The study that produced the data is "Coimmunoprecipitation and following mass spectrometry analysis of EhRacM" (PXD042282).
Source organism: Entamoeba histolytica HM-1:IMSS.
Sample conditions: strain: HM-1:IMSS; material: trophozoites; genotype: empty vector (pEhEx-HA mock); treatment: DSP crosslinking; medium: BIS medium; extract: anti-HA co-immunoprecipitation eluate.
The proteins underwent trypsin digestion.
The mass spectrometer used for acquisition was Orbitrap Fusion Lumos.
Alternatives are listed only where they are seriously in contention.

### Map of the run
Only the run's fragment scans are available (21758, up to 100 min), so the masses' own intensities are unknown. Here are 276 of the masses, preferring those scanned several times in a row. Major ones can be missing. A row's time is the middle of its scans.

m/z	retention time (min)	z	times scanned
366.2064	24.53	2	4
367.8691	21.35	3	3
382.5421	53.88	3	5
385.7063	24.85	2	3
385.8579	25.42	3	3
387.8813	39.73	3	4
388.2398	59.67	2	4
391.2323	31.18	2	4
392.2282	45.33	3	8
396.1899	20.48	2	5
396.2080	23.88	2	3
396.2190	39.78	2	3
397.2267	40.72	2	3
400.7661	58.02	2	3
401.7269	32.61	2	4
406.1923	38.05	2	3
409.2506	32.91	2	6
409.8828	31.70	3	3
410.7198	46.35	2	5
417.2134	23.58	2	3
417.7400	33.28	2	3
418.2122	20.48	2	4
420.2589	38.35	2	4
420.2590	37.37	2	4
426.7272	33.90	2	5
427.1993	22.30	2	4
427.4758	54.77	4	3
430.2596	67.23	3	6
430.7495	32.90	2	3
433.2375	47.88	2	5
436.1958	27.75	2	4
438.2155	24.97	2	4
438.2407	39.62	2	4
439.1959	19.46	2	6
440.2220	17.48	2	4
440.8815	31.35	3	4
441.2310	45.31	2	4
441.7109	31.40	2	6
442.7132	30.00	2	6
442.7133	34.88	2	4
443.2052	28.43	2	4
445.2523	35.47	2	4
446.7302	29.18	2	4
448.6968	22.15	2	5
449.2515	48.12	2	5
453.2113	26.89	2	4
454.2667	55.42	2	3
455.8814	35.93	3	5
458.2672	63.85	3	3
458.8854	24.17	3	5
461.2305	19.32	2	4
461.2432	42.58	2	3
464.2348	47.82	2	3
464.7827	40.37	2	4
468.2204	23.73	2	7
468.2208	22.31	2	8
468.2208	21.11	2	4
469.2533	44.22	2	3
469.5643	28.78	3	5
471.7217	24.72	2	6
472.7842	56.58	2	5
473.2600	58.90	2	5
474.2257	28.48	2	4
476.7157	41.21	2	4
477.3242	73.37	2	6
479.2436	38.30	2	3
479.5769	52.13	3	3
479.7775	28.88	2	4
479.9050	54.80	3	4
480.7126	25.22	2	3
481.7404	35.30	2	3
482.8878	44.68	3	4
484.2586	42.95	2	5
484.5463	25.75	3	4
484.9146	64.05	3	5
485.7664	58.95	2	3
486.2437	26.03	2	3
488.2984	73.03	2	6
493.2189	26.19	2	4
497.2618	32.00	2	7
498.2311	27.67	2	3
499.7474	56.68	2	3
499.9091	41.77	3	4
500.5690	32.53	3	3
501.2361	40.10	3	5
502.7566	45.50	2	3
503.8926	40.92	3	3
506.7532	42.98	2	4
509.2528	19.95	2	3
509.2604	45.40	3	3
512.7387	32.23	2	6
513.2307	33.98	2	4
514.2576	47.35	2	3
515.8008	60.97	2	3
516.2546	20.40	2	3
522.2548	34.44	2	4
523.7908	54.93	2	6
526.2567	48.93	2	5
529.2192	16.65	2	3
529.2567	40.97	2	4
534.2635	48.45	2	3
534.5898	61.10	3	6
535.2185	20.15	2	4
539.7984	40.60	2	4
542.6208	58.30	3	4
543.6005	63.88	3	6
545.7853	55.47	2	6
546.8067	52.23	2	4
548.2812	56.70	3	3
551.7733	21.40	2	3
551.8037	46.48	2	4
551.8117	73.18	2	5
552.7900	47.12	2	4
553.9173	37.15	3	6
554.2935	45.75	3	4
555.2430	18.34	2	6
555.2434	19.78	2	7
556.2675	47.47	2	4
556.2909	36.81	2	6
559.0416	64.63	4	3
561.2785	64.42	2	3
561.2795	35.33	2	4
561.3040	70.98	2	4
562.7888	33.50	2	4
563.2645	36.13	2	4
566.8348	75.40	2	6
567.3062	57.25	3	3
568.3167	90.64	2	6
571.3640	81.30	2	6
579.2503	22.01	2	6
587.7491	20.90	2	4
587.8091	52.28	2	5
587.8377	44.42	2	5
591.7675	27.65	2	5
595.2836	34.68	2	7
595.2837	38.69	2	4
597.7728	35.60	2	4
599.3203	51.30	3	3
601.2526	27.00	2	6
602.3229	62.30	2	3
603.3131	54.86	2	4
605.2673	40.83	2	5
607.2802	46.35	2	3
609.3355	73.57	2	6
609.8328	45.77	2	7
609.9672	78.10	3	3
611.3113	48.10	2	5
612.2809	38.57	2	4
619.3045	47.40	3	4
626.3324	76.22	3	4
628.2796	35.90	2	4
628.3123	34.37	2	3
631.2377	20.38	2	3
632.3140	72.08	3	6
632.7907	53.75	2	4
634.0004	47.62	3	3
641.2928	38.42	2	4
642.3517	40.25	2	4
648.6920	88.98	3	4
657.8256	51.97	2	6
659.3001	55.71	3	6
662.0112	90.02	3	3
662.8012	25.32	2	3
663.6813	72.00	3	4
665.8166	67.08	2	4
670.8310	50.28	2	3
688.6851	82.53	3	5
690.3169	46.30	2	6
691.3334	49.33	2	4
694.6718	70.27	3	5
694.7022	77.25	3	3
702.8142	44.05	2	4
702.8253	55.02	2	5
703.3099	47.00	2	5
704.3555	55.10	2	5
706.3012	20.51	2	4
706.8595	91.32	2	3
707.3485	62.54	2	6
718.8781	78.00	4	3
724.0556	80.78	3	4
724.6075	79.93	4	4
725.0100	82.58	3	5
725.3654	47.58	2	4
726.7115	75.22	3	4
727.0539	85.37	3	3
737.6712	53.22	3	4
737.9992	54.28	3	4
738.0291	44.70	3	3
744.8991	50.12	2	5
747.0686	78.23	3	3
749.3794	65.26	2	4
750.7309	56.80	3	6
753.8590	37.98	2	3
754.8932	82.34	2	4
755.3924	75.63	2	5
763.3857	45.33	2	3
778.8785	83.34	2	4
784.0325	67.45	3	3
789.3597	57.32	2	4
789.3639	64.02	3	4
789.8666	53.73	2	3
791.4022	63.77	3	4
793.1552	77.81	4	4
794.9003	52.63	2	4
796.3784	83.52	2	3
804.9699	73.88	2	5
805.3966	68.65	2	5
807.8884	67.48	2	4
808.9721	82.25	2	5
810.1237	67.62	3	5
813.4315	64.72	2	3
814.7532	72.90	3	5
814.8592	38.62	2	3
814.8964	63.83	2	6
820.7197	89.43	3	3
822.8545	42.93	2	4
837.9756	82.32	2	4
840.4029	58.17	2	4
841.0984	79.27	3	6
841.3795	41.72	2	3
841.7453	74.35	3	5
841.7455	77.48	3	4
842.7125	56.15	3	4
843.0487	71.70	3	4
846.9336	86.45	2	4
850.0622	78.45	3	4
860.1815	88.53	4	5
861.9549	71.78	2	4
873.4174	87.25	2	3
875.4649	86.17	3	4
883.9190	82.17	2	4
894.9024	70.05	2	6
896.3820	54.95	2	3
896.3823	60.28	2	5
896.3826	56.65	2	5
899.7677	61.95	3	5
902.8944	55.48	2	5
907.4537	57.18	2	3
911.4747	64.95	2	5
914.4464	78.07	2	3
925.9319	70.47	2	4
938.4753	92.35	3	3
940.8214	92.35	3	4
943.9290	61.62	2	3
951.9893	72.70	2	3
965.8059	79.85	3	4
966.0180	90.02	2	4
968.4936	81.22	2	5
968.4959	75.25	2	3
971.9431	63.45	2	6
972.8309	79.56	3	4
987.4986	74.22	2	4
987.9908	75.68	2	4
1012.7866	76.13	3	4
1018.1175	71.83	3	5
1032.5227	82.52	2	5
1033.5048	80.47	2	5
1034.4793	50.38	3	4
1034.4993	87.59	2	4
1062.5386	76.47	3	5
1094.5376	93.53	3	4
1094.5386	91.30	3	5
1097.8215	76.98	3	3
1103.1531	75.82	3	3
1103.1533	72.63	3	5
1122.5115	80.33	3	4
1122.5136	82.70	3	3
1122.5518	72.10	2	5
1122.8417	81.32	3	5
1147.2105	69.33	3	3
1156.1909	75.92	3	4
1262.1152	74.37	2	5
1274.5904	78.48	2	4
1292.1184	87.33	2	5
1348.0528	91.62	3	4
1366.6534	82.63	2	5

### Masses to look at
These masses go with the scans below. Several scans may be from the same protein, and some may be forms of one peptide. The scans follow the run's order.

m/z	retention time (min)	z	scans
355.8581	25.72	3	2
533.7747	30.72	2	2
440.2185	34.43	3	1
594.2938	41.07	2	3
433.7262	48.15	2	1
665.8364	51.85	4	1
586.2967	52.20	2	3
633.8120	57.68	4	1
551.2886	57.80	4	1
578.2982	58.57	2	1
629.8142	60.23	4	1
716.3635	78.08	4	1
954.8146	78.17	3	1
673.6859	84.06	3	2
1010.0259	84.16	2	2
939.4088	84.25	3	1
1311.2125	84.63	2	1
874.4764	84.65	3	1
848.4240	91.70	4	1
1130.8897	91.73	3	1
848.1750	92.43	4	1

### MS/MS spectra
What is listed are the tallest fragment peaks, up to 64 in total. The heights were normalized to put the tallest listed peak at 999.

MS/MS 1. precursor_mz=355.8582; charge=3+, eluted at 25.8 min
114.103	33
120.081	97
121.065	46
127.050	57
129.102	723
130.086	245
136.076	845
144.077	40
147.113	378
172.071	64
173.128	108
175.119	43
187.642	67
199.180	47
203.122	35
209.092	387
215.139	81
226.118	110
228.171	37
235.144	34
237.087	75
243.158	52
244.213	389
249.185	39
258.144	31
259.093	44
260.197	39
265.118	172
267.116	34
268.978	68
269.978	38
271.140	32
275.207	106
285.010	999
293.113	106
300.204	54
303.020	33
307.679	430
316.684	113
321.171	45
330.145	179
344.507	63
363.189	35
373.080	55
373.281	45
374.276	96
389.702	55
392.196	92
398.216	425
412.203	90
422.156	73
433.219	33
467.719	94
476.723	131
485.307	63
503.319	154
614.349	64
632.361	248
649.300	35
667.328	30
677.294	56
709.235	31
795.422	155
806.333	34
Peak assignments:
  147.113 y1 +K
  275.207 y2 +K
  374.276 y3 +V
  187.642 y3^2
  503.319 y4 +E
  632.361 y5 +E
  316.684 y5^2
  795.422 y6 +Y
  398.216 y6^2
  172.071 b2 +NG
  271.140 b3 +V
  129.102 y1-H2O
  130.086 y1-NH3
  485.307 y4-H2O
  243.158 y4-H2O^2
  614.349 y5-H2O
  307.679 y5-H2O^2
  389.702 y6-NH3^2
  144.077 a2
  228.171 int VK
  259.093 int EE
  265.118 int YE-CO
  293.113 int YE
  422.156 int YEE
  136.076 imm Y
Peptide call: NGVYEEVKK
Certainty: 99%
Competing matches: n/a
From: Alcohol dehydrogenase, putative (EHI_125950, C4LVY0)

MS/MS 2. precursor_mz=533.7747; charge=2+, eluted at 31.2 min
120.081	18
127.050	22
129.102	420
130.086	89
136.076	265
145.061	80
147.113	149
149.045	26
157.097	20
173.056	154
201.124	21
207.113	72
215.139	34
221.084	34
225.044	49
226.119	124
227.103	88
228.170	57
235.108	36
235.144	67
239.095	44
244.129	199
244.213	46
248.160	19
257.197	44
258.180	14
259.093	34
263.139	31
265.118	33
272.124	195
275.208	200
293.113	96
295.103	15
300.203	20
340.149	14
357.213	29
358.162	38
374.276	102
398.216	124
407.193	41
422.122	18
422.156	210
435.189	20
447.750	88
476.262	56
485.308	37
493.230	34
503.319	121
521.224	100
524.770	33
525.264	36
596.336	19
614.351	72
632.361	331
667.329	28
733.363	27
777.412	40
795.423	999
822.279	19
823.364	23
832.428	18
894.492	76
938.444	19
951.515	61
Against scan 1, this peptide measures about 0.98 Da heavier. Recurring here: that scan's y1, y2, y3, y4, y5, y6 and y6^2. Shifted by that mass: that scan's b2 to 173.056, b3 to 272.124.
Peak assignments:
  147.113 y1 +K
  275.208 y2 +K
  374.276 y3 +V
  503.319 y4 +E
  632.361 y5 +E
  795.423 y6 +Y
  398.216 y6^2
  894.492 y7 +V
  447.750 y7^2
  951.515 y8 +G
  476.262 y8^2
  173.056 b2 +N[Deamidated]G
  272.124 b3 +V
  435.189 b4 +Y
  129.102 y1-H2O
  130.086 y1-NH3
  257.197 y2-H2O
  258.180 y2-NH3
  485.308 y4-H2O
  614.351 y5-H2O
  777.412 y6-H2O
  145.061 a2
  244.129 a3
  407.193 a4
  524.770 p-H2O^2
  525.264 p-NH3^2
  157.097 int GV
  228.170 int VK
  235.144 int VY-CO
  259.093 int EE
  263.139 int VY
  265.118 int YE-CO
  293.113 int YE
  340.149 int EEV-H2O
  357.213 int EVK
  358.162 int EEV
  422.156 int YEE
  521.224 int VYEE
  136.076 imm Y
Peptide call: N[Deamidated]GVYEEVKK
Certainty: 99%
Competing matches: n/a
From: Alcohol dehydrogenase, putative (EHI_125950, C4LVY0)

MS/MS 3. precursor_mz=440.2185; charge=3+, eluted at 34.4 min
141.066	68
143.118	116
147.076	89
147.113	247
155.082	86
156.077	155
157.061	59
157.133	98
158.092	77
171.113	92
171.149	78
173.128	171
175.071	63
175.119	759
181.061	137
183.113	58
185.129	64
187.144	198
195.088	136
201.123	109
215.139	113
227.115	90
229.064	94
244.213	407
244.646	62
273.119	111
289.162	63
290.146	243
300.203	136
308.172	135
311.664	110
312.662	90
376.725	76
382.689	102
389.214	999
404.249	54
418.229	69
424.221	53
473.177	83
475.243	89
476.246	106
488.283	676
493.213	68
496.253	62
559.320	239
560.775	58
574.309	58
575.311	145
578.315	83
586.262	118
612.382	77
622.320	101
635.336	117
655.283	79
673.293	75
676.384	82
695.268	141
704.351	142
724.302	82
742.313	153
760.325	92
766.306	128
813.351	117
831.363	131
Peak assignments:
  175.119 y1 +R
  290.146 y2 +D
  389.214 y3 +V
  488.283 y4 +V
  244.646 y4^2
  559.320 y5 +A
  171.113 b2 +IG
  308.172 b3 +H
  586.262 b5 +YD
  673.293 b6 +S
  760.325 b7 +S
  831.363 b8 +A
  158.092 y1-NH3
  273.119 y2-NH3
  227.115 b4-H2O^2
  655.283 b6-H2O
  742.313 b7-H2O
  813.351 b8-H2O
  143.118 a2
  147.076 int SS-CO
  157.061 int SS-H2O
  175.071 int SS
  195.088 int GH
  473.177 int GHYD
Peptide call: IGHYDSSAVVDR
Certainty: 99%
Competing matches: n/a
From: Alcohol dehydrogenase, putative (EHI_125950, C4LVY0)

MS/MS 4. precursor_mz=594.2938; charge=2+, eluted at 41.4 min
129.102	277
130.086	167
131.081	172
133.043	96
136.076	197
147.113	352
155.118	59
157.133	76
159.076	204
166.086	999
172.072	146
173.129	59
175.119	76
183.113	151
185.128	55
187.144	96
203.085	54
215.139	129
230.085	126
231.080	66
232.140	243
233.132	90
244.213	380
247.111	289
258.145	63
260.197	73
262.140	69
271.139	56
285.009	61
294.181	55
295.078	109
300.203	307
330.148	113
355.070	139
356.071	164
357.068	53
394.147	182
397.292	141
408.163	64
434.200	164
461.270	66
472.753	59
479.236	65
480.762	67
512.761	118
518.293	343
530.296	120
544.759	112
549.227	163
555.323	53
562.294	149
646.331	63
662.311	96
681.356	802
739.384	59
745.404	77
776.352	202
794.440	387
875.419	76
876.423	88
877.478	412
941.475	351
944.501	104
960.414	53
Peak assignments:
  147.113 y1 +K
  260.197 y2 +I
  461.270 y5 +GGS
  518.293 y6 +G
  681.356 y7 +Y
  794.440 y8 +L
  941.475 y9 +M[Oxidation]
  544.759 y10^2 +M[Oxidation]
  247.111 b2 +VM[Oxidation]
  394.147 b3 +M[Oxidation]
  129.102 y1-H2O
  130.086 y1-NH3
  877.478 y9-CH4SO
  512.761 y10-CH4SO^2
  183.113 b2-CH4SO
  330.148 b3-CH4SO
  562.294 p-CH4SO^2
  172.072 int GGG
  258.145 int GSI
  408.163 int M[Oxidation]M[Oxidation]L
  136.076 imm Y
Peptide call: VM[Oxidation]M[Oxidation]LYGGGSIK
Certainty: 50%
Competing matches: VM[Oxidation]M[Oxidation]IYGGGSIK [50%]
From: Alcohol dehydrogenase, putative (EHI_125950, C4LVY0)

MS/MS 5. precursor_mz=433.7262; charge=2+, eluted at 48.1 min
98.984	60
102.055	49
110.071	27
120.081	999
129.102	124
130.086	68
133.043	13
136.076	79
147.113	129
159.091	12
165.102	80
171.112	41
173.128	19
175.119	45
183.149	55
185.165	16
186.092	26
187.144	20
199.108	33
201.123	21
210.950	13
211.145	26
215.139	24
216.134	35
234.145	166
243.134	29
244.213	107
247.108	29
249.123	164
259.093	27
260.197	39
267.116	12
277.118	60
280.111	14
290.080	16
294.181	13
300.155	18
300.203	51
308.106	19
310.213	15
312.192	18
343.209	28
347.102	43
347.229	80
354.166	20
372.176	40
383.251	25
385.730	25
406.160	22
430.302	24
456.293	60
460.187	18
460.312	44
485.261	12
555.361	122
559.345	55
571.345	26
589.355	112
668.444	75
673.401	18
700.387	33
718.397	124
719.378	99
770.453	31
Peak assignments:
  147.113 y1 +K
  260.197 y2 +L
  430.302 y4 +GI
  559.345 y5 +E
  719.378 y6 +C[Carbamidomethyl]
  308.106 b2 +FC[Carbamidomethyl]
  129.102 y1-H2O
  130.086 y1-NH3
  280.111 a2
  300.155 int EGI
  347.102 int C[Carbamidomethyl]EG
  460.187 int C[Carbamidomethyl]EGI
  102.055 imm E
  120.081 imm F
  133.043 imm C(cam)
Peptide call: FC[Carbamidomethyl]EGILK
Certainty: 98%
Competing matches: n/a
From: Alcohol dehydrogenase, putative (EHI_125950, C4LVY0)
Likely interfering peptide: FEELLSK/2 at m/z 433.24, with y2 234.145, b2 277.118, y3 347.229, b3 406.160, y4 460.312, y5 589.355, y6 718.397

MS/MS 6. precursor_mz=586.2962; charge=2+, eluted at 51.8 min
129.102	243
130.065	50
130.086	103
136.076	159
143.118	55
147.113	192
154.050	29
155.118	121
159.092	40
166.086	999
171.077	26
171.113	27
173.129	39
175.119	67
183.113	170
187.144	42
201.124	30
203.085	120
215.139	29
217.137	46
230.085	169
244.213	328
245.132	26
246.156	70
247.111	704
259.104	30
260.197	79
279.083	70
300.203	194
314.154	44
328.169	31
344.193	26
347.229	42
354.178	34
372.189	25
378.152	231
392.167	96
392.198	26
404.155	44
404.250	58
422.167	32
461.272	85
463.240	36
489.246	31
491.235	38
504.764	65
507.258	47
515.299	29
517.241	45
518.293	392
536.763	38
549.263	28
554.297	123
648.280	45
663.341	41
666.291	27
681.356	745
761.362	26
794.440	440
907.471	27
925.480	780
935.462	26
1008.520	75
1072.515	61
Peak assignments:
  147.113 y1 +K
  260.197 y2 +I
  347.229 y3 +S
  404.250 y4 +G
  461.272 y5 +G
  518.293 y6 +G
  681.356 y7 +Y
  794.440 y8 +L
  925.480 y9 +M
  463.240 y9^2
  1072.515 y10 +M[Oxidation]
  536.763 y10^2
  247.111 b2 +VM[Oxidation]
  378.152 b3 +M
  491.235 b4 +L
  129.102 y1-H2O
  130.086 y1-NH3
  663.341 y7-H2O
  907.471 y9-H2O
  1008.520 y10-CH4SO
  504.764 y10-CH4SO^2
  183.113 b2-CH4SO
  314.154 b3-CH4SO
  761.362 b8-CH4SO
  554.297 p-CH4SO^2
  173.129 int SI-CO
  201.124 int SI
  217.137 int ML-CO
  245.132 int ML
  259.104 int GGGS
  279.083 int M[Oxidation]M
  392.167 int M[Oxidation]ML
  136.076 imm Y
Peptide call: VM[Oxidation]MLYGGGSIK
Certainty: 50%
Competing matches: VM[Oxidation]MIYGGGSIK [50%]
From: Alcohol dehydrogenase, putative (EHI_125950, C4LVY0)

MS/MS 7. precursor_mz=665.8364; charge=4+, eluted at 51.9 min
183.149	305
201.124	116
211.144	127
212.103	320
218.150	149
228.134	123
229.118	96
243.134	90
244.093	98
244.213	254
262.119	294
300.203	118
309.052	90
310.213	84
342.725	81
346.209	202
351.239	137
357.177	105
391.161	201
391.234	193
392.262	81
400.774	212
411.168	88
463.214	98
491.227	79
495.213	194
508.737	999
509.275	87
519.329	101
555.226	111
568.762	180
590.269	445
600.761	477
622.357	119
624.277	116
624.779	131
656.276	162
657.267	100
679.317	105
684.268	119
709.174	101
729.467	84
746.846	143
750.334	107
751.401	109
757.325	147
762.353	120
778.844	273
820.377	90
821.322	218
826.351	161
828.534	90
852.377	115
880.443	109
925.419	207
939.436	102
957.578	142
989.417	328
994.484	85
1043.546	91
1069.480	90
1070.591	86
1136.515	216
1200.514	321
Peak assignments:
  555.226 y4
  684.268 y5 +E
  821.322 y6 +H
  411.168 y6^2
  989.417 y8 +PA
  495.213 y8^2
  1200.514 y10 +PN
  600.761 y10^2
  750.334 y13^2 +GIE
  778.844 y14^2 +G
  852.377 y15^2 +F
  391.234 b3 +KYV
  519.329 b4 +K
  729.467 b6 +PI
  828.534 b7 +V
  957.578 b8 +E
  491.227 y4-CH4SO
  757.325 y6-CH4SO
  925.419 y8-CH4SO
  463.214 y8-CH4SO^2
  1136.515 y10-CH4SO
  568.762 y10-CH4SO^2
  656.276 y11-H2O^2
  746.846 y14-CH4SO^2
  820.377 y15-CH4SO^2
  228.134 int GGI
  310.213 int PIV
  357.177 int GGIE
Peptide call: KYVKPIVEFGGIEPNPAHETC[Carbamidomethyl]M[Oxidation]K
Certainty: 99%
Competing matches: n/a
From: Alcohol dehydrogenase, putative (EHI_125950, C4LVY0)
Likely interfering peptide: FNEIM[Oxidation]NDFAGR/2 at m/z 665.30, with b2 262.119, b3 391.161, y6 679.317, y7 826.351, y8 939.436

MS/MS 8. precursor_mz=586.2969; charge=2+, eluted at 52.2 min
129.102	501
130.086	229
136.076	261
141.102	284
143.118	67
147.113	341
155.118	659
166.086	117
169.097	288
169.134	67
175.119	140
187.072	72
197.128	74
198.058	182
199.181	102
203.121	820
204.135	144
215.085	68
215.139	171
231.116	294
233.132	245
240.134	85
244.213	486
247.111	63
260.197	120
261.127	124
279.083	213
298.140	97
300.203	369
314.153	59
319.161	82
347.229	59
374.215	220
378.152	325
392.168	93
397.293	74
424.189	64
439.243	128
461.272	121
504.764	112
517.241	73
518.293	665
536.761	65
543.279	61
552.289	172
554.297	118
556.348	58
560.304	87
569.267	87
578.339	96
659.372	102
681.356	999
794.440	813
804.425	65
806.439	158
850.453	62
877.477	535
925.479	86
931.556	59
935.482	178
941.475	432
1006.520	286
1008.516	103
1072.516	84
Peak assignments:
  147.113 y1 +K
  260.197 y2 +I
  347.229 y3 +S
  461.272 y5 +GG
  518.293 y6 +G
  681.356 y7 +Y
  794.440 y8 +L
  941.475 y9 +M[Oxidation]
  1072.516 y10 +M
  536.761 y10^2
  231.116 b2 +VM
  378.152 b3 +M[Oxidation]
  129.102 y1-H2O
  130.086 y1-NH3
  877.477 y9-CH4SO
  1008.516 y10-CH4SO
  504.764 y10-CH4SO^2
  314.153 b3-CH4SO
  203.121 a2
  554.297 p-CH4SO^2
  233.132 int M[Oxidation]L-CO
  261.127 int M[Oxidation]L
  279.083 int MM[Oxidation]
  392.168 int MM[Oxidation]L
  424.189 int M[Oxidation]LY
  136.076 imm Y
Peptide call: VMM[Oxidation]LYGGGSIK
Certainty: 50%
Competing matches: VMM[Oxidation]IYGGGSIK [50%]
From: Alcohol dehydrogenase, putative (EHI_125950, C4LVY0)

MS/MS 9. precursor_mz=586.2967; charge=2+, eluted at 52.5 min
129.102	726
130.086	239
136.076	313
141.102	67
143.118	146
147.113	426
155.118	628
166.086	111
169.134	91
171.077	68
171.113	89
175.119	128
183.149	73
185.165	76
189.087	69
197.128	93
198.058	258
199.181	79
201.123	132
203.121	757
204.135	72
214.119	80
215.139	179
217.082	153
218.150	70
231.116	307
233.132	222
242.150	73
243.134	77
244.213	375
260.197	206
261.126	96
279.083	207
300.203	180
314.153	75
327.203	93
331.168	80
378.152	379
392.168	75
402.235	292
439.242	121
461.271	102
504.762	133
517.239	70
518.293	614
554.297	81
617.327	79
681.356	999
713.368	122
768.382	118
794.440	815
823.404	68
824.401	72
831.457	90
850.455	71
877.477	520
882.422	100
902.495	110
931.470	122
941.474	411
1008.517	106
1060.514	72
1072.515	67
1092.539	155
Peak assignments:
  147.113 y1 +K
  260.197 y2 +I
  461.271 y5 +GGS
  518.293 y6 +G
  681.356 y7 +Y
  794.440 y8 +L
  941.474 y9 +M[Oxidation]
  1072.515 y10 +M
  231.116 b2 +VM
  378.152 b3 +M[Oxidation]
  129.102 y1-H2O
  130.086 y1-NH3
  877.477 y9-CH4SO
  1008.517 y10-CH4SO
  314.153 b3-CH4SO
  203.121 a2
  554.297 p-CH4SO^2
  201.123 int SI
  233.132 int M[Oxidation]L-CO
  261.126 int M[Oxidation]L
  279.083 int MM[Oxidation]
  392.168 int MM[Oxidation]L
  136.076 imm Y
Peptide call: VMM[Oxidation]LYGGGSIK
Certainty: 50%
Competing matches: VMM[Oxidation]IYGGGSIK [50%]
From: Alcohol dehydrogenase, putative (EHI_125950, C4LVY0)

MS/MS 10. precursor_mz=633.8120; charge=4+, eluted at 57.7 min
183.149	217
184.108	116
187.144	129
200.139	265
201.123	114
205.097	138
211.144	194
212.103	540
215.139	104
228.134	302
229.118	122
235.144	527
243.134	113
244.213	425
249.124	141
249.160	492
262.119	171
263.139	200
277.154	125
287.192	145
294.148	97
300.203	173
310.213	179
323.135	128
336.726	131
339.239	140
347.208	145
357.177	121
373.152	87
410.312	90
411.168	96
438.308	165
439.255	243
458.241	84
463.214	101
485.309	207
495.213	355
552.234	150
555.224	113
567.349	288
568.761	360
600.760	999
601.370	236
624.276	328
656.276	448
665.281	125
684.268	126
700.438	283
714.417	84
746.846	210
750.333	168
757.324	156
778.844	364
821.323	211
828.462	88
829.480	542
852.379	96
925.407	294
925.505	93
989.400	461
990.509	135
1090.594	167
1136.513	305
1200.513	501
Relative to scan 7, the neutral mass is about 128.10 Da lighter. Shared peaks include that scan's y6, y6^2, y8^2, y10, y10^2, y13^2, y14^2 and y15^2. Moved by the same mass: that scan's b3 to 263.139 (b2 here), b6 to 601.370 (b5 here), b7 to 700.438 (b6 here), b8 to 829.480 (b7 here).
Peak assignments:
  294.148 y2 +M[Oxidation]K
  555.224 y4 +TC[Carbamidomethyl]
  684.268 y5 +E
  821.323 y6 +H
  411.168 y6^2
  495.213 y8^2 +PA
  552.234 y9^2 +N
  1200.513 y10 +P
  600.760 y10^2
  665.281 y11^2 +E
  750.333 y13^2 +GI
  778.844 y14^2 +G
  852.379 y15^2 +F
  263.139 b2 +YV
  601.370 b5 +KPI
  700.438 b6 +V
  829.480 b7 +E
  1090.594 b10 +FGG
  757.324 y6-CH4SO
  463.214 y8-CH4SO^2
  1136.513 y10-CH4SO
  568.761 y10-CH4SO^2
  656.276 y11-H2O^2
  746.846 y14-CH4SO^2
  235.144 a2
  183.149 int PI-CO
  184.108 int PN-CO
  201.123 int VE-CO
  205.097 int FG
  211.144 int PI
  212.103 int PN
  215.139 int IE-CO
  228.134 int GGI
  229.118 int VE
  243.134 int IE
  262.119 int FGG
  310.213 int PIV
  339.239 int KPI
  357.177 int GGIE
  438.308 int VKPI
  439.255 int PIVE
Peptide call: YVKPIVEFGGIEPNPAHETC[Carbamidomethyl]M[Oxidation]K
Certainty: 99%
Competing matches: n/a
From: Alcohol dehydrogenase, putative (EHI_125950, C4LVY0)

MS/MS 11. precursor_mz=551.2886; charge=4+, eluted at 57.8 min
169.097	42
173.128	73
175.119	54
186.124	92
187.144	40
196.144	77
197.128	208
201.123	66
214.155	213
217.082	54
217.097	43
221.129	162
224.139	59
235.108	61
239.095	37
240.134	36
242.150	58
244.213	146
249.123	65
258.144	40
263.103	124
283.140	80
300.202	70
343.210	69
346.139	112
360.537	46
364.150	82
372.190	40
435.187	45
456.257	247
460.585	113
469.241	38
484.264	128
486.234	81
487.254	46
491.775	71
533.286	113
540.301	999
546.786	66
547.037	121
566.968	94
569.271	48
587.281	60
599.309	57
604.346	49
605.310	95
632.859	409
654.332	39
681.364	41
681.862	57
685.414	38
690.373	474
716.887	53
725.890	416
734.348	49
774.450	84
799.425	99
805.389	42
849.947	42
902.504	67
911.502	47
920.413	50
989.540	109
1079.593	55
Peak assignments:
  175.119 y1 +R
  685.414 y6
  343.210 y6^2
  911.502 y8 +PE
  456.257 y8^2
  491.775 y9^2 +A
  1079.593 y10 +P
  540.301 y10^2
  360.537 y10^3
  604.346 y11^2 +K
  632.859 y12^2 +G
  242.150 b2 +QL
  681.364 y13-NH3^2
  716.887 y14-NH3^2
  224.139 b2-H2O
  372.190 b3-NH3
  486.234 b4-H2O
  587.281 b5-H2O
  734.348 b6-H2O
  805.389 b7-H2O
  920.413 b8-NH3
  214.155 a2
  546.786 p-NH3^4
  169.097 int PA
  173.128 int SL-CO
  186.124 int GK
  201.123 int SL
  217.082 int DT
  221.129 int TF-CO
  235.108 int FD-CO
  240.134 int SLG-H2O
  249.123 int TF
  258.144 int SLG
  263.103 int FD
  346.139 int FDT-H2O
  364.150 int FDT
  435.187 int DTFA
  547.037 p-NH3^4+i
  681.862 y13-NH3^2+i
Peptide call: QLFDTFANGKPAPESLGRPR picked at isotope +1
Certainty: 90%
Competing matches: n/a
From: Rab GDP dissociation inhibitor (EHI_167060, B1N309)

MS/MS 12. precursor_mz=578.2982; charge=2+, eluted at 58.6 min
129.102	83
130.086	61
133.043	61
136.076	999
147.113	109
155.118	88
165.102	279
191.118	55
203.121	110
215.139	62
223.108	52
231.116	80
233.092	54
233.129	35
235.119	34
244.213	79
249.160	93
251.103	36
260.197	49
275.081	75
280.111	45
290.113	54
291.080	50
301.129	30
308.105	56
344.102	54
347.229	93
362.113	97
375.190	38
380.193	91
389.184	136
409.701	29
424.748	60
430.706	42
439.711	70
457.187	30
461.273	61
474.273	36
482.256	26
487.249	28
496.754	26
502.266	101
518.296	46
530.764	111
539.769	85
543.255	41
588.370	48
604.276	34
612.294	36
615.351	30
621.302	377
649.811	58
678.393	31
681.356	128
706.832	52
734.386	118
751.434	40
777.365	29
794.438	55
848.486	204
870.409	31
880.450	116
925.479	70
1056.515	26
Peak assignments:
  147.113 y1 +K
  260.197 y2 +I
  347.229 y3 +S
  461.273 y5 +GG
  518.296 y6 +G
  681.356 y7 +Y
  794.438 y8 +L
  925.479 y9 +M
  1056.515 y10 +M
  231.116 b2 +VM
  129.102 y1-H2O
  130.086 y1-NH3
  203.121 a2
  136.076 imm Y
Peptide call: VMMLYGGGSIK
Certainty: 50%
Competing matches: VMMIYGGGSIK [50%]
From: Alcohol dehydrogenase, putative (EHI_125950, C4LVY0)
Likely interfering peptide: LEHYPHTISYGNYLC[Carbamidomethyl]NSLK/4 at m/z 578.03, with b3 380.193, b4 543.255, y5 621.302, y6 734.386, b6 777.365

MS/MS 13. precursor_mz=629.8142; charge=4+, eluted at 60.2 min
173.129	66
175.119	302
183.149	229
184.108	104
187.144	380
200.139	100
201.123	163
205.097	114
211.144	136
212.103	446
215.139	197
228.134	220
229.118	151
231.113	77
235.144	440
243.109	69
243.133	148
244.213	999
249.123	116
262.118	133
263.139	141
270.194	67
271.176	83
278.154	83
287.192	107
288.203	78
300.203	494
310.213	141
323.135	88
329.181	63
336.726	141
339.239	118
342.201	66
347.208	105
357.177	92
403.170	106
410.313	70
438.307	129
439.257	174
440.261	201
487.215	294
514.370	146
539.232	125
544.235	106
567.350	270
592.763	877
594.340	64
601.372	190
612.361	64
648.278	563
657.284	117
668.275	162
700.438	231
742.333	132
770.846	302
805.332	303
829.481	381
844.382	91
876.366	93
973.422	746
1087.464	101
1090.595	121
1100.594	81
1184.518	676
Compared with scan 10, the neutral mass is about 15.99 Da lighter. Recurring here: scan 10's b2, b5, b6, b7 and b10. Moved by the same mass, divided by the ion's charge: scan 10's y2 to 278.154, y4 to 539.232, y5 to 668.275, y6 to 805.332, y6^2 to 403.170.
Peak assignments:
  278.154 y2 +MK
  539.232 y4 +TC[Carbamidomethyl]
  668.275 y5 +E
  805.332 y6 +H
  403.170 y6^2
  876.366 y7 +A
  973.422 y8 +P
  487.215 y8^2
  1087.464 y9 +N
  544.235 y9^2
  1184.518 y10 +P
  592.763 y10^2
  657.284 y11^2 +E
  742.333 y13^2 +GI
  770.846 y14^2 +G
  844.382 y15^2 +F
  263.139 b2 +YV
  601.372 b5 +KPI
  700.438 b6 +V
  829.481 b7 +E
  1090.595 b10 +FGG
  648.278 y11-H2O^2
  235.144 a2
  183.149 int PI-CO
  184.108 int PN-CO
  201.123 int VE-CO
  205.097 int FG
  211.144 int PI
  212.103 int PN
  215.139 int IE-CO
  228.134 int GGI
  229.118 int VE
  243.133 int IE
  262.118 int FGG
  310.213 int PIV
  339.239 int KPI
  342.201 int IVE
  357.177 int GGIE
  438.307 int VKPI
  439.257 int PIVE
Peptide call: YVKPIVEFGGIEPNPAHETC[Carbamidomethyl]MK
Certainty: 99%
Competing matches: n/a
From: Alcohol dehydrogenase, putative (EHI_125950, C4LVY0)

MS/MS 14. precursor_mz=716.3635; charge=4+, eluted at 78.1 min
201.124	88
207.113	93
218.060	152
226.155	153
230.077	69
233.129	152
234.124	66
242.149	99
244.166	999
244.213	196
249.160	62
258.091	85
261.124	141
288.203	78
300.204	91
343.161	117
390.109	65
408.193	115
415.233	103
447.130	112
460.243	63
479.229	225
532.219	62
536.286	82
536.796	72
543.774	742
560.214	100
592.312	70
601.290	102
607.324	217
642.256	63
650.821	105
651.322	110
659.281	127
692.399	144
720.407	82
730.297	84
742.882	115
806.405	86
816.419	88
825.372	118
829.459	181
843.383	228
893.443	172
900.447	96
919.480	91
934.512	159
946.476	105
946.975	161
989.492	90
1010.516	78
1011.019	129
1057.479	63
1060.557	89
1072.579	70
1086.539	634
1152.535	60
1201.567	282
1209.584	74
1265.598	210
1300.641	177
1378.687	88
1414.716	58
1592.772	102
Peak assignments:
  244.166 y2 +PK
  692.399 y6
  829.459 y7 +H
  415.233 y7^2
  989.492 y8 +C[Carbamidomethyl]
  1086.539 y9 +P
  543.774 y9^2
  1201.567 y10 +D
  601.290 y10^2
  1300.641 y11 +V
  650.821 y11^2
  742.882 y13^2 +AI
  816.419 y14^2 +F
  946.476 y16^2 +PY
  1010.516 y17^2 +K
  893.443 y23^3
  242.149 b3 +ALG
  1378.687 b12
  226.155 y2-H2O
  218.060 int GC[Carbamidomethyl]
  230.077 int ND
  233.129 int PY-CO
  258.091 int PC[Carbamidomethyl]
  261.124 int PY
  343.161 int NDL
  390.109 int C[Carbamidomethyl]ND
  408.193 int PYF
  447.130 int GC[Carbamidomethyl]ND
  479.229 int PYFA
  536.286 int KPYF
  592.312 int PYFAI
  730.297 int PC[Carbamidomethyl]HSFT
  651.322 y11^2+i
  946.975 y16^2+i
  1011.019 y17^2+i
Peptide call: ALGC[Carbamidomethyl]NDLVKPYFAIVDPC[Carbamidomethyl]HSFTLPK
Certainty: 99%
Competing matches: n/a
From: Alcohol dehydrogenase, putative (EHI_125950, C4LVY0)

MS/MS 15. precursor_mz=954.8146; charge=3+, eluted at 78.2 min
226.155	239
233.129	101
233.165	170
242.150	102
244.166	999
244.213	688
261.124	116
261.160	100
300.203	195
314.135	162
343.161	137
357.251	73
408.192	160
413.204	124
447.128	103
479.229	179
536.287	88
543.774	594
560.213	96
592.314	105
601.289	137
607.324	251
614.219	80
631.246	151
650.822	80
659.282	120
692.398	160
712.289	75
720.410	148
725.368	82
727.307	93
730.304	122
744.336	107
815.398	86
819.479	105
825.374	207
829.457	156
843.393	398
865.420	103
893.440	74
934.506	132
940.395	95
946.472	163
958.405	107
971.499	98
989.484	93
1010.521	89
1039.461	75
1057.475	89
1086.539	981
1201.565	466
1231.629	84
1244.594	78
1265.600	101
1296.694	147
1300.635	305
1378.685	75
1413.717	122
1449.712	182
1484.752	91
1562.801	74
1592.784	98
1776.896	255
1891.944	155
The same neutral mass as scan 14, in a different charge state and at about the same time. Recurring here: that scan's y9^2, y10, y10^2, y11, y11^2, y16^2, y17^2 and y23^3.
Peak assignments:
  244.166 y2 +PK
  357.251 y3 +L
  692.398 y6 +SFT
  829.457 y7 +H
  989.484 y8 +C[Carbamidomethyl]
  1086.539 y9 +P
  543.774 y9^2
  1201.565 y10 +D
  601.289 y10^2
  1300.635 y11 +V
  650.822 y11^2
  1413.717 y12 +I
  1484.752 y13 +A
  1891.944 y16 +PYF
  946.472 y16^2
  1010.521 y17^2 +K
  893.440 y23^3
  242.150 b3 +ALG
  631.246 b6 +C[Carbamidomethyl]ND
  744.336 b7 +L
  843.393 b8 +V
  971.499 b9 +K
  1231.629 b11 +PY
  1378.685 b12 +F
  1449.712 b13 +A
  725.368 b13^2
  1562.801 b14 +I
  1776.896 b16 +VD
  226.155 y2-H2O
  614.219 b6-NH3
  727.307 b7-NH3
  1244.594 b22-H2O^2
  233.129 int PY-CO
  261.124 int PY
  343.161 int NDL
  408.192 int PYF
  447.128 int GC[Carbamidomethyl]ND
  479.229 int PYFA
  536.287 int KPYF
  592.314 int PYFAI
Peptide call: ALGC[Carbamidomethyl]NDLVKPYFAIVDPC[Carbamidomethyl]HSFTLPK
Certainty: 99%
Competing matches: n/a
From: Alcohol dehydrogenase, putative (EHI_125950, C4LVY0)

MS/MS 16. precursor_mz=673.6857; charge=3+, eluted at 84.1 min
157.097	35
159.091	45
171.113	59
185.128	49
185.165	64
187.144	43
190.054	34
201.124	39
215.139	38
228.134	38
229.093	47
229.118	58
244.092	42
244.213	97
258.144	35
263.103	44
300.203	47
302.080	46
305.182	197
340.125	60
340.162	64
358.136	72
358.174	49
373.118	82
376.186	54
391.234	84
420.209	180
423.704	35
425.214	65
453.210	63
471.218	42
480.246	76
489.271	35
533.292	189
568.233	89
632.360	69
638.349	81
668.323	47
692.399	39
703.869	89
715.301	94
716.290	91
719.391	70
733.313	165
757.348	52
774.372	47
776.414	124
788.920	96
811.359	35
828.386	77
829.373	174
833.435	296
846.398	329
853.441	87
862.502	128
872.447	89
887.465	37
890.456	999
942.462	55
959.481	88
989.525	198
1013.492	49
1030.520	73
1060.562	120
Peak assignments:
  305.182 y3 +GTK
  420.209 y4 +D
  533.292 y5 +I
  632.360 y6 +V
  719.391 y7 +S
  776.414 y8 +G
  833.435 y9 +G
  890.456 y10 +G
  989.525 y11 +V
  1060.562 y12 +A
  244.092 b2 +EN
  358.136 b3 +N
  471.218 b4 +I
  733.313 b6 +DF
  846.398 b7 +L
  959.481 b8 +L
  1030.520 b9 +A
  258.144 y5-H2O^2
  872.447 y10-H2O
  340.125 b3-H2O
  453.210 b4-H2O
  568.233 b5-H2O
  715.301 b6-H2O
  716.290 b6-NH3
  828.386 b7-H2O
  829.373 b7-NH3
  942.462 b8-NH3
  1013.492 b9-NH3
  157.097 int VG
  171.113 int AV
  185.128 int LA
  201.124 int ID-CO
  228.134 int NI
  229.093 int NN
  229.118 int ID
  263.103 int DF
  376.186 int IDF
  489.271 int IDFL
Peptide call: ENNIDFLLAVGGGSVIDGTK
Certainty: 99%
Competing matches: n/a
From: Alcohol dehydrogenase, putative (EHI_125950, C4LVY0)

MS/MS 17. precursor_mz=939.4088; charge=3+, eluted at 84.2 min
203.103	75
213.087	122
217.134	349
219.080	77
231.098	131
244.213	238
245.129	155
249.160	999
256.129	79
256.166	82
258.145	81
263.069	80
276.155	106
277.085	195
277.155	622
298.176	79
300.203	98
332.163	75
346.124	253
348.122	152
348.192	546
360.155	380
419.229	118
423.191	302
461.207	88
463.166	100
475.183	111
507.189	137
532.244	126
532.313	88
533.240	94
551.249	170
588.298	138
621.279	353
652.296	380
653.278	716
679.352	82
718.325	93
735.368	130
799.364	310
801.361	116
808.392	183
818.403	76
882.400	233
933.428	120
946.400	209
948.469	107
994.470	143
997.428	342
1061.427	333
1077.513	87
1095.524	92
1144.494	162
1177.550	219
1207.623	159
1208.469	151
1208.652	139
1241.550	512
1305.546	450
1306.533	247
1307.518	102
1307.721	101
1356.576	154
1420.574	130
Peak assignments:
  276.155 y2 +EK
  946.400 y7
  1061.427 y8 +D
  1305.546 y10 +PF
  653.278 y10^2
  1420.574 y11 +D
  277.155 b2 +YI
  348.192 b3 +A
  532.313 b5 +LA
  679.352 b6 +M[Oxidation]
  808.392 b7 +E
  994.470 b8 +W
  1095.524 b9 +T
  258.145 y2-H2O
  1077.513 b9-H2O
  249.160 a2
  256.166 int ALA
  332.163 int LAM[Oxidation]
  346.124 int TED
  348.122 int AM[Oxidation]E
  360.155 int DPF
  461.207 int LAM[Oxidation]E
  463.166 int M[Oxidation]EW
  475.183 int DPFD
Peptide call: YIALAM[Oxidation]EWTATEDPFDMFTQM[Dioxidation]EK
Certainty: 45%
Competing matches: YIALAM[Oxidation]EWTATEDPFDM[Dioxidation]FTQMEK [40%]
From: Alcohol dehydrogenase, putative (EHI_125950, C4LVY0)

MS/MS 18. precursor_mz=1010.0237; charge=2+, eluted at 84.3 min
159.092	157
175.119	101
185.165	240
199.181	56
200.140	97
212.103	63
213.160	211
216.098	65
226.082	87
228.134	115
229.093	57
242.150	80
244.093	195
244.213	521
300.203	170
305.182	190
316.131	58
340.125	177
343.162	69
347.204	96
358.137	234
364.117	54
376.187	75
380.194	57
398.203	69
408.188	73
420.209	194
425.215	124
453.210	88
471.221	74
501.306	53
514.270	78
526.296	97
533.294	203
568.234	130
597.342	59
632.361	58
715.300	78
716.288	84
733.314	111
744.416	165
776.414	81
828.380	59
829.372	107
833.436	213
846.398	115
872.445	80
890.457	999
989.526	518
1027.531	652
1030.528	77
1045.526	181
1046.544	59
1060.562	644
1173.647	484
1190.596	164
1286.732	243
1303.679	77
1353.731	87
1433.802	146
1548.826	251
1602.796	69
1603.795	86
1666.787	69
The same neutral mass as scan 16, in a different charge state and at about the same time. The peaks in common include that scan's y4, y5, y6, y8, y9, y10, y11 and y12.
Peak assignments:
  305.182 y3 +GTK
  420.209 y4 +D
  533.294 y5 +I
  632.361 y6 +V
  776.414 y8 +GS
  833.436 y9 +G
  890.457 y10 +G
  989.526 y11 +V
  1060.562 y12 +A
  1173.647 y13 +L
  1286.732 y14 +L
  1433.802 y15 +F
  1548.826 y16 +D
  244.093 b2 +EN
  358.137 b3 +N
  471.221 b4 +I
  733.314 b6 +DF
  846.398 b7 +L
  1030.528 b9 +LA
  872.445 y10-H2O
  226.082 b2-H2O
  340.125 b3-H2O
  453.210 b4-H2O
  568.234 b5-H2O
  715.300 b6-H2O
  716.288 b6-NH3
  829.372 b7-NH3
  216.098 a2
  200.140 int NI-CO
  228.134 int NI
  229.093 int NN
  343.162 int NID
  376.187 int IDF
Peptide call: ENNIDFLLAVGGGSVIDGTK
Certainty: 99%
Competing matches: n/a
From: Alcohol dehydrogenase, putative (EHI_125950, C4LVY0)
Likely interfering peptide: VLLNC[Carbamidomethyl]AGVFASQVSEM[Oxidation]LYPADFHITAR/3 at m/z 1009.17, with y1 175.119, b2 213.160, y3 347.204, y6 744.416, y9 1027.531, y10 1190.596, y11 1303.679, y14 1666.787

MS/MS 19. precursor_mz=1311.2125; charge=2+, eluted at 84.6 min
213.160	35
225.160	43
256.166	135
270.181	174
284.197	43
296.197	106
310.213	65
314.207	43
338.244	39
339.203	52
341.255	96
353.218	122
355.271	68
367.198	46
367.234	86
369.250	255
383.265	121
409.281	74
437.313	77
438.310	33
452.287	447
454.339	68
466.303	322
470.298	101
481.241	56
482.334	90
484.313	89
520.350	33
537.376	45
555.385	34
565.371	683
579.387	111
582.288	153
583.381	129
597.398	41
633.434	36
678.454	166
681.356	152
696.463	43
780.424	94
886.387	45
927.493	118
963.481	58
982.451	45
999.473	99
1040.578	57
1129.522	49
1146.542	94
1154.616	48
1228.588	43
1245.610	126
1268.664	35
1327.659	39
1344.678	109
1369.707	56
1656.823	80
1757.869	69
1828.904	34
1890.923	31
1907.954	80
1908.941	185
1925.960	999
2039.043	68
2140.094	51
Peak assignments:
  367.198 y3 +YGK
  481.241 y4 +N
  582.288 y5 +T
  681.356 y6 +V
  780.424 y7 +V
  927.493 y8 +F
  1040.578 y9 +L
  1154.616 y10 +N
  1268.664 y11 +N
  1369.707 y12 +T
  1656.823 y15 +GTE
  1757.869 y16 +T
  1828.904 y17 +A
  1925.960 y18 +P
  963.481 y18^2
  2039.043 y19 +I
  2140.094 y20 +T
  270.181 b3 +IGV
  369.250 b4 +V
  482.334 b5 +L
  583.381 b6 +T
  696.463 b7 +I
  1907.954 y18-H2O
  1908.941 y18-NH3
  565.371 b6-H2O
  678.454 b7-H2O
  341.255 a4
  454.339 a5
  555.385 a6
  213.160 int VL
  256.166 int GVV
  296.197 int VLT-H2O
  314.207 int VLT
Peptide call: IGVVLTIPATGTETNNLFVVTNYGK
Certainty: 99%
Competing matches: n/a
From: Alcohol dehydrogenase, putative (EHI_125950, C4LVY0)

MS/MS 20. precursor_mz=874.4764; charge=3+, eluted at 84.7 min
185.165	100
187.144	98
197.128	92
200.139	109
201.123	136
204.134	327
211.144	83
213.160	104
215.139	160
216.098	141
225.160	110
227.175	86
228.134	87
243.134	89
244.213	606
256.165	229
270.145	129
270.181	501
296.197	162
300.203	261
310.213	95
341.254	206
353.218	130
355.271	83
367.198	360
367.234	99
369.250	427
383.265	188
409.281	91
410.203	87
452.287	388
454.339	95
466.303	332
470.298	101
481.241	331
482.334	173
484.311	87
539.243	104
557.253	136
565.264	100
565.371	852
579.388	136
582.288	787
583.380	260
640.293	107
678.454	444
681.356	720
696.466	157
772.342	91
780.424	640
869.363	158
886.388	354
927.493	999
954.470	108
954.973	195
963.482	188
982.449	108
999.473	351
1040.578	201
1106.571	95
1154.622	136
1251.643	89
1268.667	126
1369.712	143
The same neutral mass as scan 19, at another charge and at about the same time. Recurring here: scan 19's y6, y7, y8, y9, y10, y11, y12 and y18^2.
Peak assignments:
  204.134 y2 +GK
  367.198 y3 +Y
  481.241 y4 +N
  582.288 y5 +T
  681.356 y6 +V
  780.424 y7 +V
  927.493 y8 +F
  1040.578 y9 +L
  1154.622 y10 +N
  1268.667 y11 +N
  1369.712 y12 +T
  963.482 y18^2
  270.181 b3 +IGV
  369.250 b4 +V
  482.334 b5 +L
  583.380 b6 +T
  696.466 b7 +I
  565.264 y5-NH3
  1251.643 y11-NH3
  954.470 y18-H2O^2
  954.973 y18-NH3^2
  565.371 b6-H2O
  678.454 b7-H2O
  341.254 a4
  454.339 a5
  185.165 int VL-CO
  187.144 int LT-CO
  197.128 int LT-H2O
  200.139 int NL-CO
  201.123 int VT
  211.144 int IP
  213.160 int VL
  215.139 int LT
  216.098 int TN
  228.134 int NL
  256.165 int GVV
  270.145 int PAT
  557.253 int PATGTE
Peptide call: IGVVLTIPATGTETNNLFVVTNYGK
Certainty: 99%
Competing matches: n/a
From: Alcohol dehydrogenase, putative (EHI_125950, C4LVY0)

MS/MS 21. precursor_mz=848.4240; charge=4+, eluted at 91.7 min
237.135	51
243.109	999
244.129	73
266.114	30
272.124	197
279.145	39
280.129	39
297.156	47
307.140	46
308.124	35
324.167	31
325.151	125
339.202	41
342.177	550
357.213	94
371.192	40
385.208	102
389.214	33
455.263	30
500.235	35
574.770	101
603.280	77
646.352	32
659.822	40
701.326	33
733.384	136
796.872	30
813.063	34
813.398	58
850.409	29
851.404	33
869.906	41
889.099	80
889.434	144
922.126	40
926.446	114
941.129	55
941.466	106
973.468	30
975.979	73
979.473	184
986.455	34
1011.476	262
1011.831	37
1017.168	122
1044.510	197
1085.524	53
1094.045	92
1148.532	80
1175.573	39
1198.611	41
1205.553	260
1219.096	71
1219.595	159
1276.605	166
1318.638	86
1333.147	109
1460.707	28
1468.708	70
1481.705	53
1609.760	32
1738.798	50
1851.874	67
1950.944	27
Peak assignments:
  389.214 y3 +VDR
  646.352 y6 +SAV
  733.384 y7 +S
  1011.476 y9 +YD
  1148.532 y10 +H
  574.770 y10^2
  1205.553 y11 +G
  603.280 y11^2
  1318.638 y12 +I
  659.822 y12^2
  1481.705 y13 +Y
  1609.760 y14 +Q
  1738.798 y15 +E
  869.906 y15^2
  1851.874 y16 +I
  926.446 y16^2
  1950.944 y17 +V
  975.979 y17^2
  1044.510 y18^2 +H
  1094.045 y19^2 +V
  1175.573 y20^2 +Y
  1219.096 y21^2 +S
  813.063 y21^3
  1276.605 y22^2 +D
  851.404 y22^3
  1333.147 y23^2 +I
  889.099 y23^3
  922.126 y24^3 +V
  941.129 y25^3 +G
  1468.708 y26^2 +N[Deamidated]
  979.473 y26^3
  1017.168 y27^3 +I
  243.109 b2 +NQ
  342.177 b3 +V
  455.263 b4 +I
  796.872 y14-NH3^2
  1085.524 y19-NH3^2
  324.167 b3-H2O
  325.151 b3-NH3
  237.135 int VH
  272.124 int N[Deamidated]GV
  357.213 int SAVV
  371.192 int IEQ
  385.208 int VIN[Deamidated]G
  813.398 y21^3+i
  889.434 y23^3+i
  941.466 y25^3+i
  1219.595 y21^2+i
Peptide call: NQVIN[Deamidated]GVIDSYVHVIEQYIGHYDSSAVVDR
Certainty: 80%
Competing matches: NQVINGVIDSYVHVIEQYIGHYDSSAVVDR picked at isotope +1 [15%]
From: Alcohol dehydrogenase, putative (EHI_125950, C4LVY0)

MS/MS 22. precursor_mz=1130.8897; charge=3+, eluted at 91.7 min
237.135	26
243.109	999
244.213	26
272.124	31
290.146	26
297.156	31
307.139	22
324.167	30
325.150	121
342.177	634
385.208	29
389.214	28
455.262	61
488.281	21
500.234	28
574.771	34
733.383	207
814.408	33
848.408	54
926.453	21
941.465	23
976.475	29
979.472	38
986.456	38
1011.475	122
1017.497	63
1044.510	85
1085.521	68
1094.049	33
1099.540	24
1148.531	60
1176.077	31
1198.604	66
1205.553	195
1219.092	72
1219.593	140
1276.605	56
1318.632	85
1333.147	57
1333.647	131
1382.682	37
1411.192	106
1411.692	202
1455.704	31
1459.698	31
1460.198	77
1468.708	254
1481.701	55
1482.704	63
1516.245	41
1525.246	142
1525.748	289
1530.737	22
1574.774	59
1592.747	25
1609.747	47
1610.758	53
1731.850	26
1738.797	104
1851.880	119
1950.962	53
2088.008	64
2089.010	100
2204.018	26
Relative to scan 3, this peptide measures about 2072.01 Da heavier. The peaks in common include that scan's y2, y3 and y4.
Peak assignments:
  290.146 y2 +DR
  389.214 y3 +V
  488.281 y4 +V
  733.383 y7 +SSA
  848.408 y8 +D
  1011.475 y9 +Y
  1148.531 y10 +H
  574.771 y10^2
  1205.553 y11 +G
  1318.632 y12 +I
  1481.701 y13 +Y
  1609.747 y14 +Q
  1738.797 y15 +E
  1851.880 y16 +I
  926.453 y16^2
  1950.962 y17 +V
  2088.008 y18 +H
  1044.510 y18^2
  1094.049 y19^2 +V
  1219.092 y21^2 +SY
  1276.605 y22^2 +D
  1333.147 y23^2 +I
  1382.682 y24^2 +V
  1411.192 y25^2 +G
  1468.708 y26^2 +N[Deamidated]
  1525.246 y27^2 +I
  1574.774 y28^2 +V
  243.109 b2 +NQ
  342.177 b3 +V
  455.262 b4 +I
  1592.747 y14-NH3
  1085.521 y19-NH3^2
  1459.698 y26-H2O^2
  1460.198 y26-NH3^2
  1516.245 y27-H2O^2
  324.167 b3-H2O
  325.150 b3-NH3
  237.135 int VH
  272.124 int N[Deamidated]GV
  385.208 int VIN[Deamidated]G
  1219.593 y21^2+i
  1333.647 y23^2+i
  1411.692 y25^2+i
  1482.704 y13+i
  1525.748 y27^2+i
  1610.758 y14+i
  2089.010 y18+i
Peptide call: NQVIN[Deamidated]GVIDSYVHVIEQYIGHYDSSAVVDR
Certainty: 98%
Competing matches: n/a
From: Alcohol dehydrogenase, putative (EHI_125950, C4LVY0)

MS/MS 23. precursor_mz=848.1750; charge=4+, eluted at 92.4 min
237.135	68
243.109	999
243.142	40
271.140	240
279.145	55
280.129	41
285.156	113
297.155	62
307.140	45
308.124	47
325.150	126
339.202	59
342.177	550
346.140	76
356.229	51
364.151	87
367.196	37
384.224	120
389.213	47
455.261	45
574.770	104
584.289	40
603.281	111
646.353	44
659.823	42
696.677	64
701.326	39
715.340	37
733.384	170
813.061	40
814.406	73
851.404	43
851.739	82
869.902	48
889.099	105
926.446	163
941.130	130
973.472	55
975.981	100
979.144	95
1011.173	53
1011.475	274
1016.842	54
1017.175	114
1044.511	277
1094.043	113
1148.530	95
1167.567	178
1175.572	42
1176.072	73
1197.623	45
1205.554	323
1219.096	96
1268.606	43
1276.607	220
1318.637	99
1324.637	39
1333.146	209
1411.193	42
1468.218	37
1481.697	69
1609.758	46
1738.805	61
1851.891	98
Compared with scan 22, the neutral mass is about 0.98 Da lighter. The peaks in common include scan 22's y16, y16^2, y18^2, y19^2, y21^2, y22^2, y23^2 and y25^2. Moved by the same mass, divided by the ion's charge: that scan's y26^2 to 1468.218.
Peak assignments:
  389.213 y3 +VDR
  646.353 y6 +SAV
  733.384 y7 +S
  367.196 y7^2
  1011.475 y9 +YD
  1148.530 y10 +H
  574.770 y10^2
  1205.554 y11 +G
  603.281 y11^2
  1318.637 y12 +I
  659.823 y12^2
  1481.697 y13 +Y
  1609.758 y14 +Q
  1738.805 y15 +E
  869.902 y15^2
  1851.891 y16 +I
  926.446 y16^2
  975.981 y17^2 +V
  1044.511 y18^2 +H
  696.677 y18^3
  1094.043 y19^2 +V
  1175.572 y20^2 +Y
  1219.096 y21^2 +S
  813.061 y21^3
  1276.607 y22^2 +D
  851.404 y22^3
  1333.146 y23^2 +I
  889.099 y23^3
  1411.193 y25^2 +GV
  941.130 y25^3
  1468.218 y26^2 +N
  979.144 y26^3
  1016.842 y27^3 +I
  243.109 b2 +NQ
  342.177 b3 +V
  455.261 b4 +I
  1324.637 y23-NH3^2
  325.150 b3-NH3
  237.135 int VH
  271.140 int NGV
  285.156 int ING
  384.224 int VING
  851.739 y22^3+i
  1017.175 y27^3+i
  1176.072 y20^2+i
Peptide call: NQVINGVIDSYVHVIEQYIGHYDSSAVVDR
Certainty: 99%
Competing matches: n/a
From: Alcohol dehydrogenase, putative (EHI_125950, C4LVY0)

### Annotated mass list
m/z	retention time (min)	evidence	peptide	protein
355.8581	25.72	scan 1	NGVYEEVKK	Alcohol dehydrogenase, putative (C4LVY0)
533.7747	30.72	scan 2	N[Deamidated]GVYEEVKK	Alcohol dehydrogenase, putative (C4LVY0)
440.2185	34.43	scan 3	IGHYDSSAVVDR	Alcohol dehydrogenase, putative (C4LVY0)
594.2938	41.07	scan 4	VM[Oxidation]M[Oxidation]LYGGGSIK (I or L uncertain)	Alcohol dehydrogenase, putative (C4LVY0)
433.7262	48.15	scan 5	FC[Carbamidomethyl]EGILK	Alcohol dehydrogenase, putative (C4LVY0)
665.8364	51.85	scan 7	KYVKPIVEFGGIEPNPAHETC[Carbamidomethyl]M[Oxidation]K	Alcohol dehydrogenase, putative (C4LVY0)
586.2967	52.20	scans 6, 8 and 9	VM[Oxidation]MLYGGGSIK (I or L uncertain)	Alcohol dehydrogenase, putative (C4LVY0)
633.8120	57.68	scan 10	YVKPIVEFGGIEPNPAHETC[Carbamidomethyl]M[Oxidation]K	Alcohol dehydrogenase, putative (C4LVY0)
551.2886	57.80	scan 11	QLFDTFANGKPAPESLGRPR picked at isotope +1	Rab GDP dissociation inhibitor (B1N309)
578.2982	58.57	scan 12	VMMLYGGGSIK (I or L uncertain)	Alcohol dehydrogenase, putative (C4LVY0)
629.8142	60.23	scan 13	YVKPIVEFGGIEPNPAHETC[Carbamidomethyl]MK	Alcohol dehydrogenase, putative (C4LVY0)
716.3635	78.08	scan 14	ALGC[Carbamidomethyl]NDLVKPYFAIVDPC[Carbamidomethyl]HSFTLPK	Alcohol dehydrogenase, putative (C4LVY0)
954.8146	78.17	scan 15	ALGC[Carbamidomethyl]NDLVKPYFAIVDPC[Carbamidomethyl]HSFTLPK	Alcohol dehydrogenase, putative (C4LVY0)
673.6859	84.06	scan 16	ENNIDFLLAVGGGSVIDGTK	Alcohol dehydrogenase, putative (C4LVY0)
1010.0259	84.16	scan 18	ENNIDFLLAVGGGSVIDGTK	Alcohol dehydrogenase, putative (C4LVY0)
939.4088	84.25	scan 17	YIALAM[Oxidation]EWTATEDPFDMFTQM[Dioxidation]EK (site uncertain)	Alcohol dehydrogenase, putative (C4LVY0)
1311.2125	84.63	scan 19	IGVVLTIPATGTETNNLFVVTNYGK	Alcohol dehydrogenase, putative (C4LVY0)
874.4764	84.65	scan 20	IGVVLTIPATGTETNNLFVVTNYGK	Alcohol dehydrogenase, putative (C4LVY0)
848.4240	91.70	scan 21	NQVIN[Deamidated]GVIDSYVHVIEQYIGHYDSSAVVDR (uncertain)	Alcohol dehydrogenase, putative (C4LVY0)
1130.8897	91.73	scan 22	NQVIN[Deamidated]GVIDSYVHVIEQYIGHYDSSAVVDR	Alcohol dehydrogenase, putative (C4LVY0)
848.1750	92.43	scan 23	NQVINGVIDSYVHVIEQYIGHYDSSAVVDR	Alcohol dehydrogenase, putative (C4LVY0)

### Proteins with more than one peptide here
- Scans 1, 2, 3, 4, 5, 6, 7, 8, 9, 10, 12, 13, 14, 15, 16, 17, 18, 19, 20, 21, 22 and 23: 11 peptides of Alcohol dehydrogenase, putative (EHI_125950, C4LVY0). These scans cover residues 37-47, 49-79, 86-128, 136-160 and 164-225 of its 383 residues.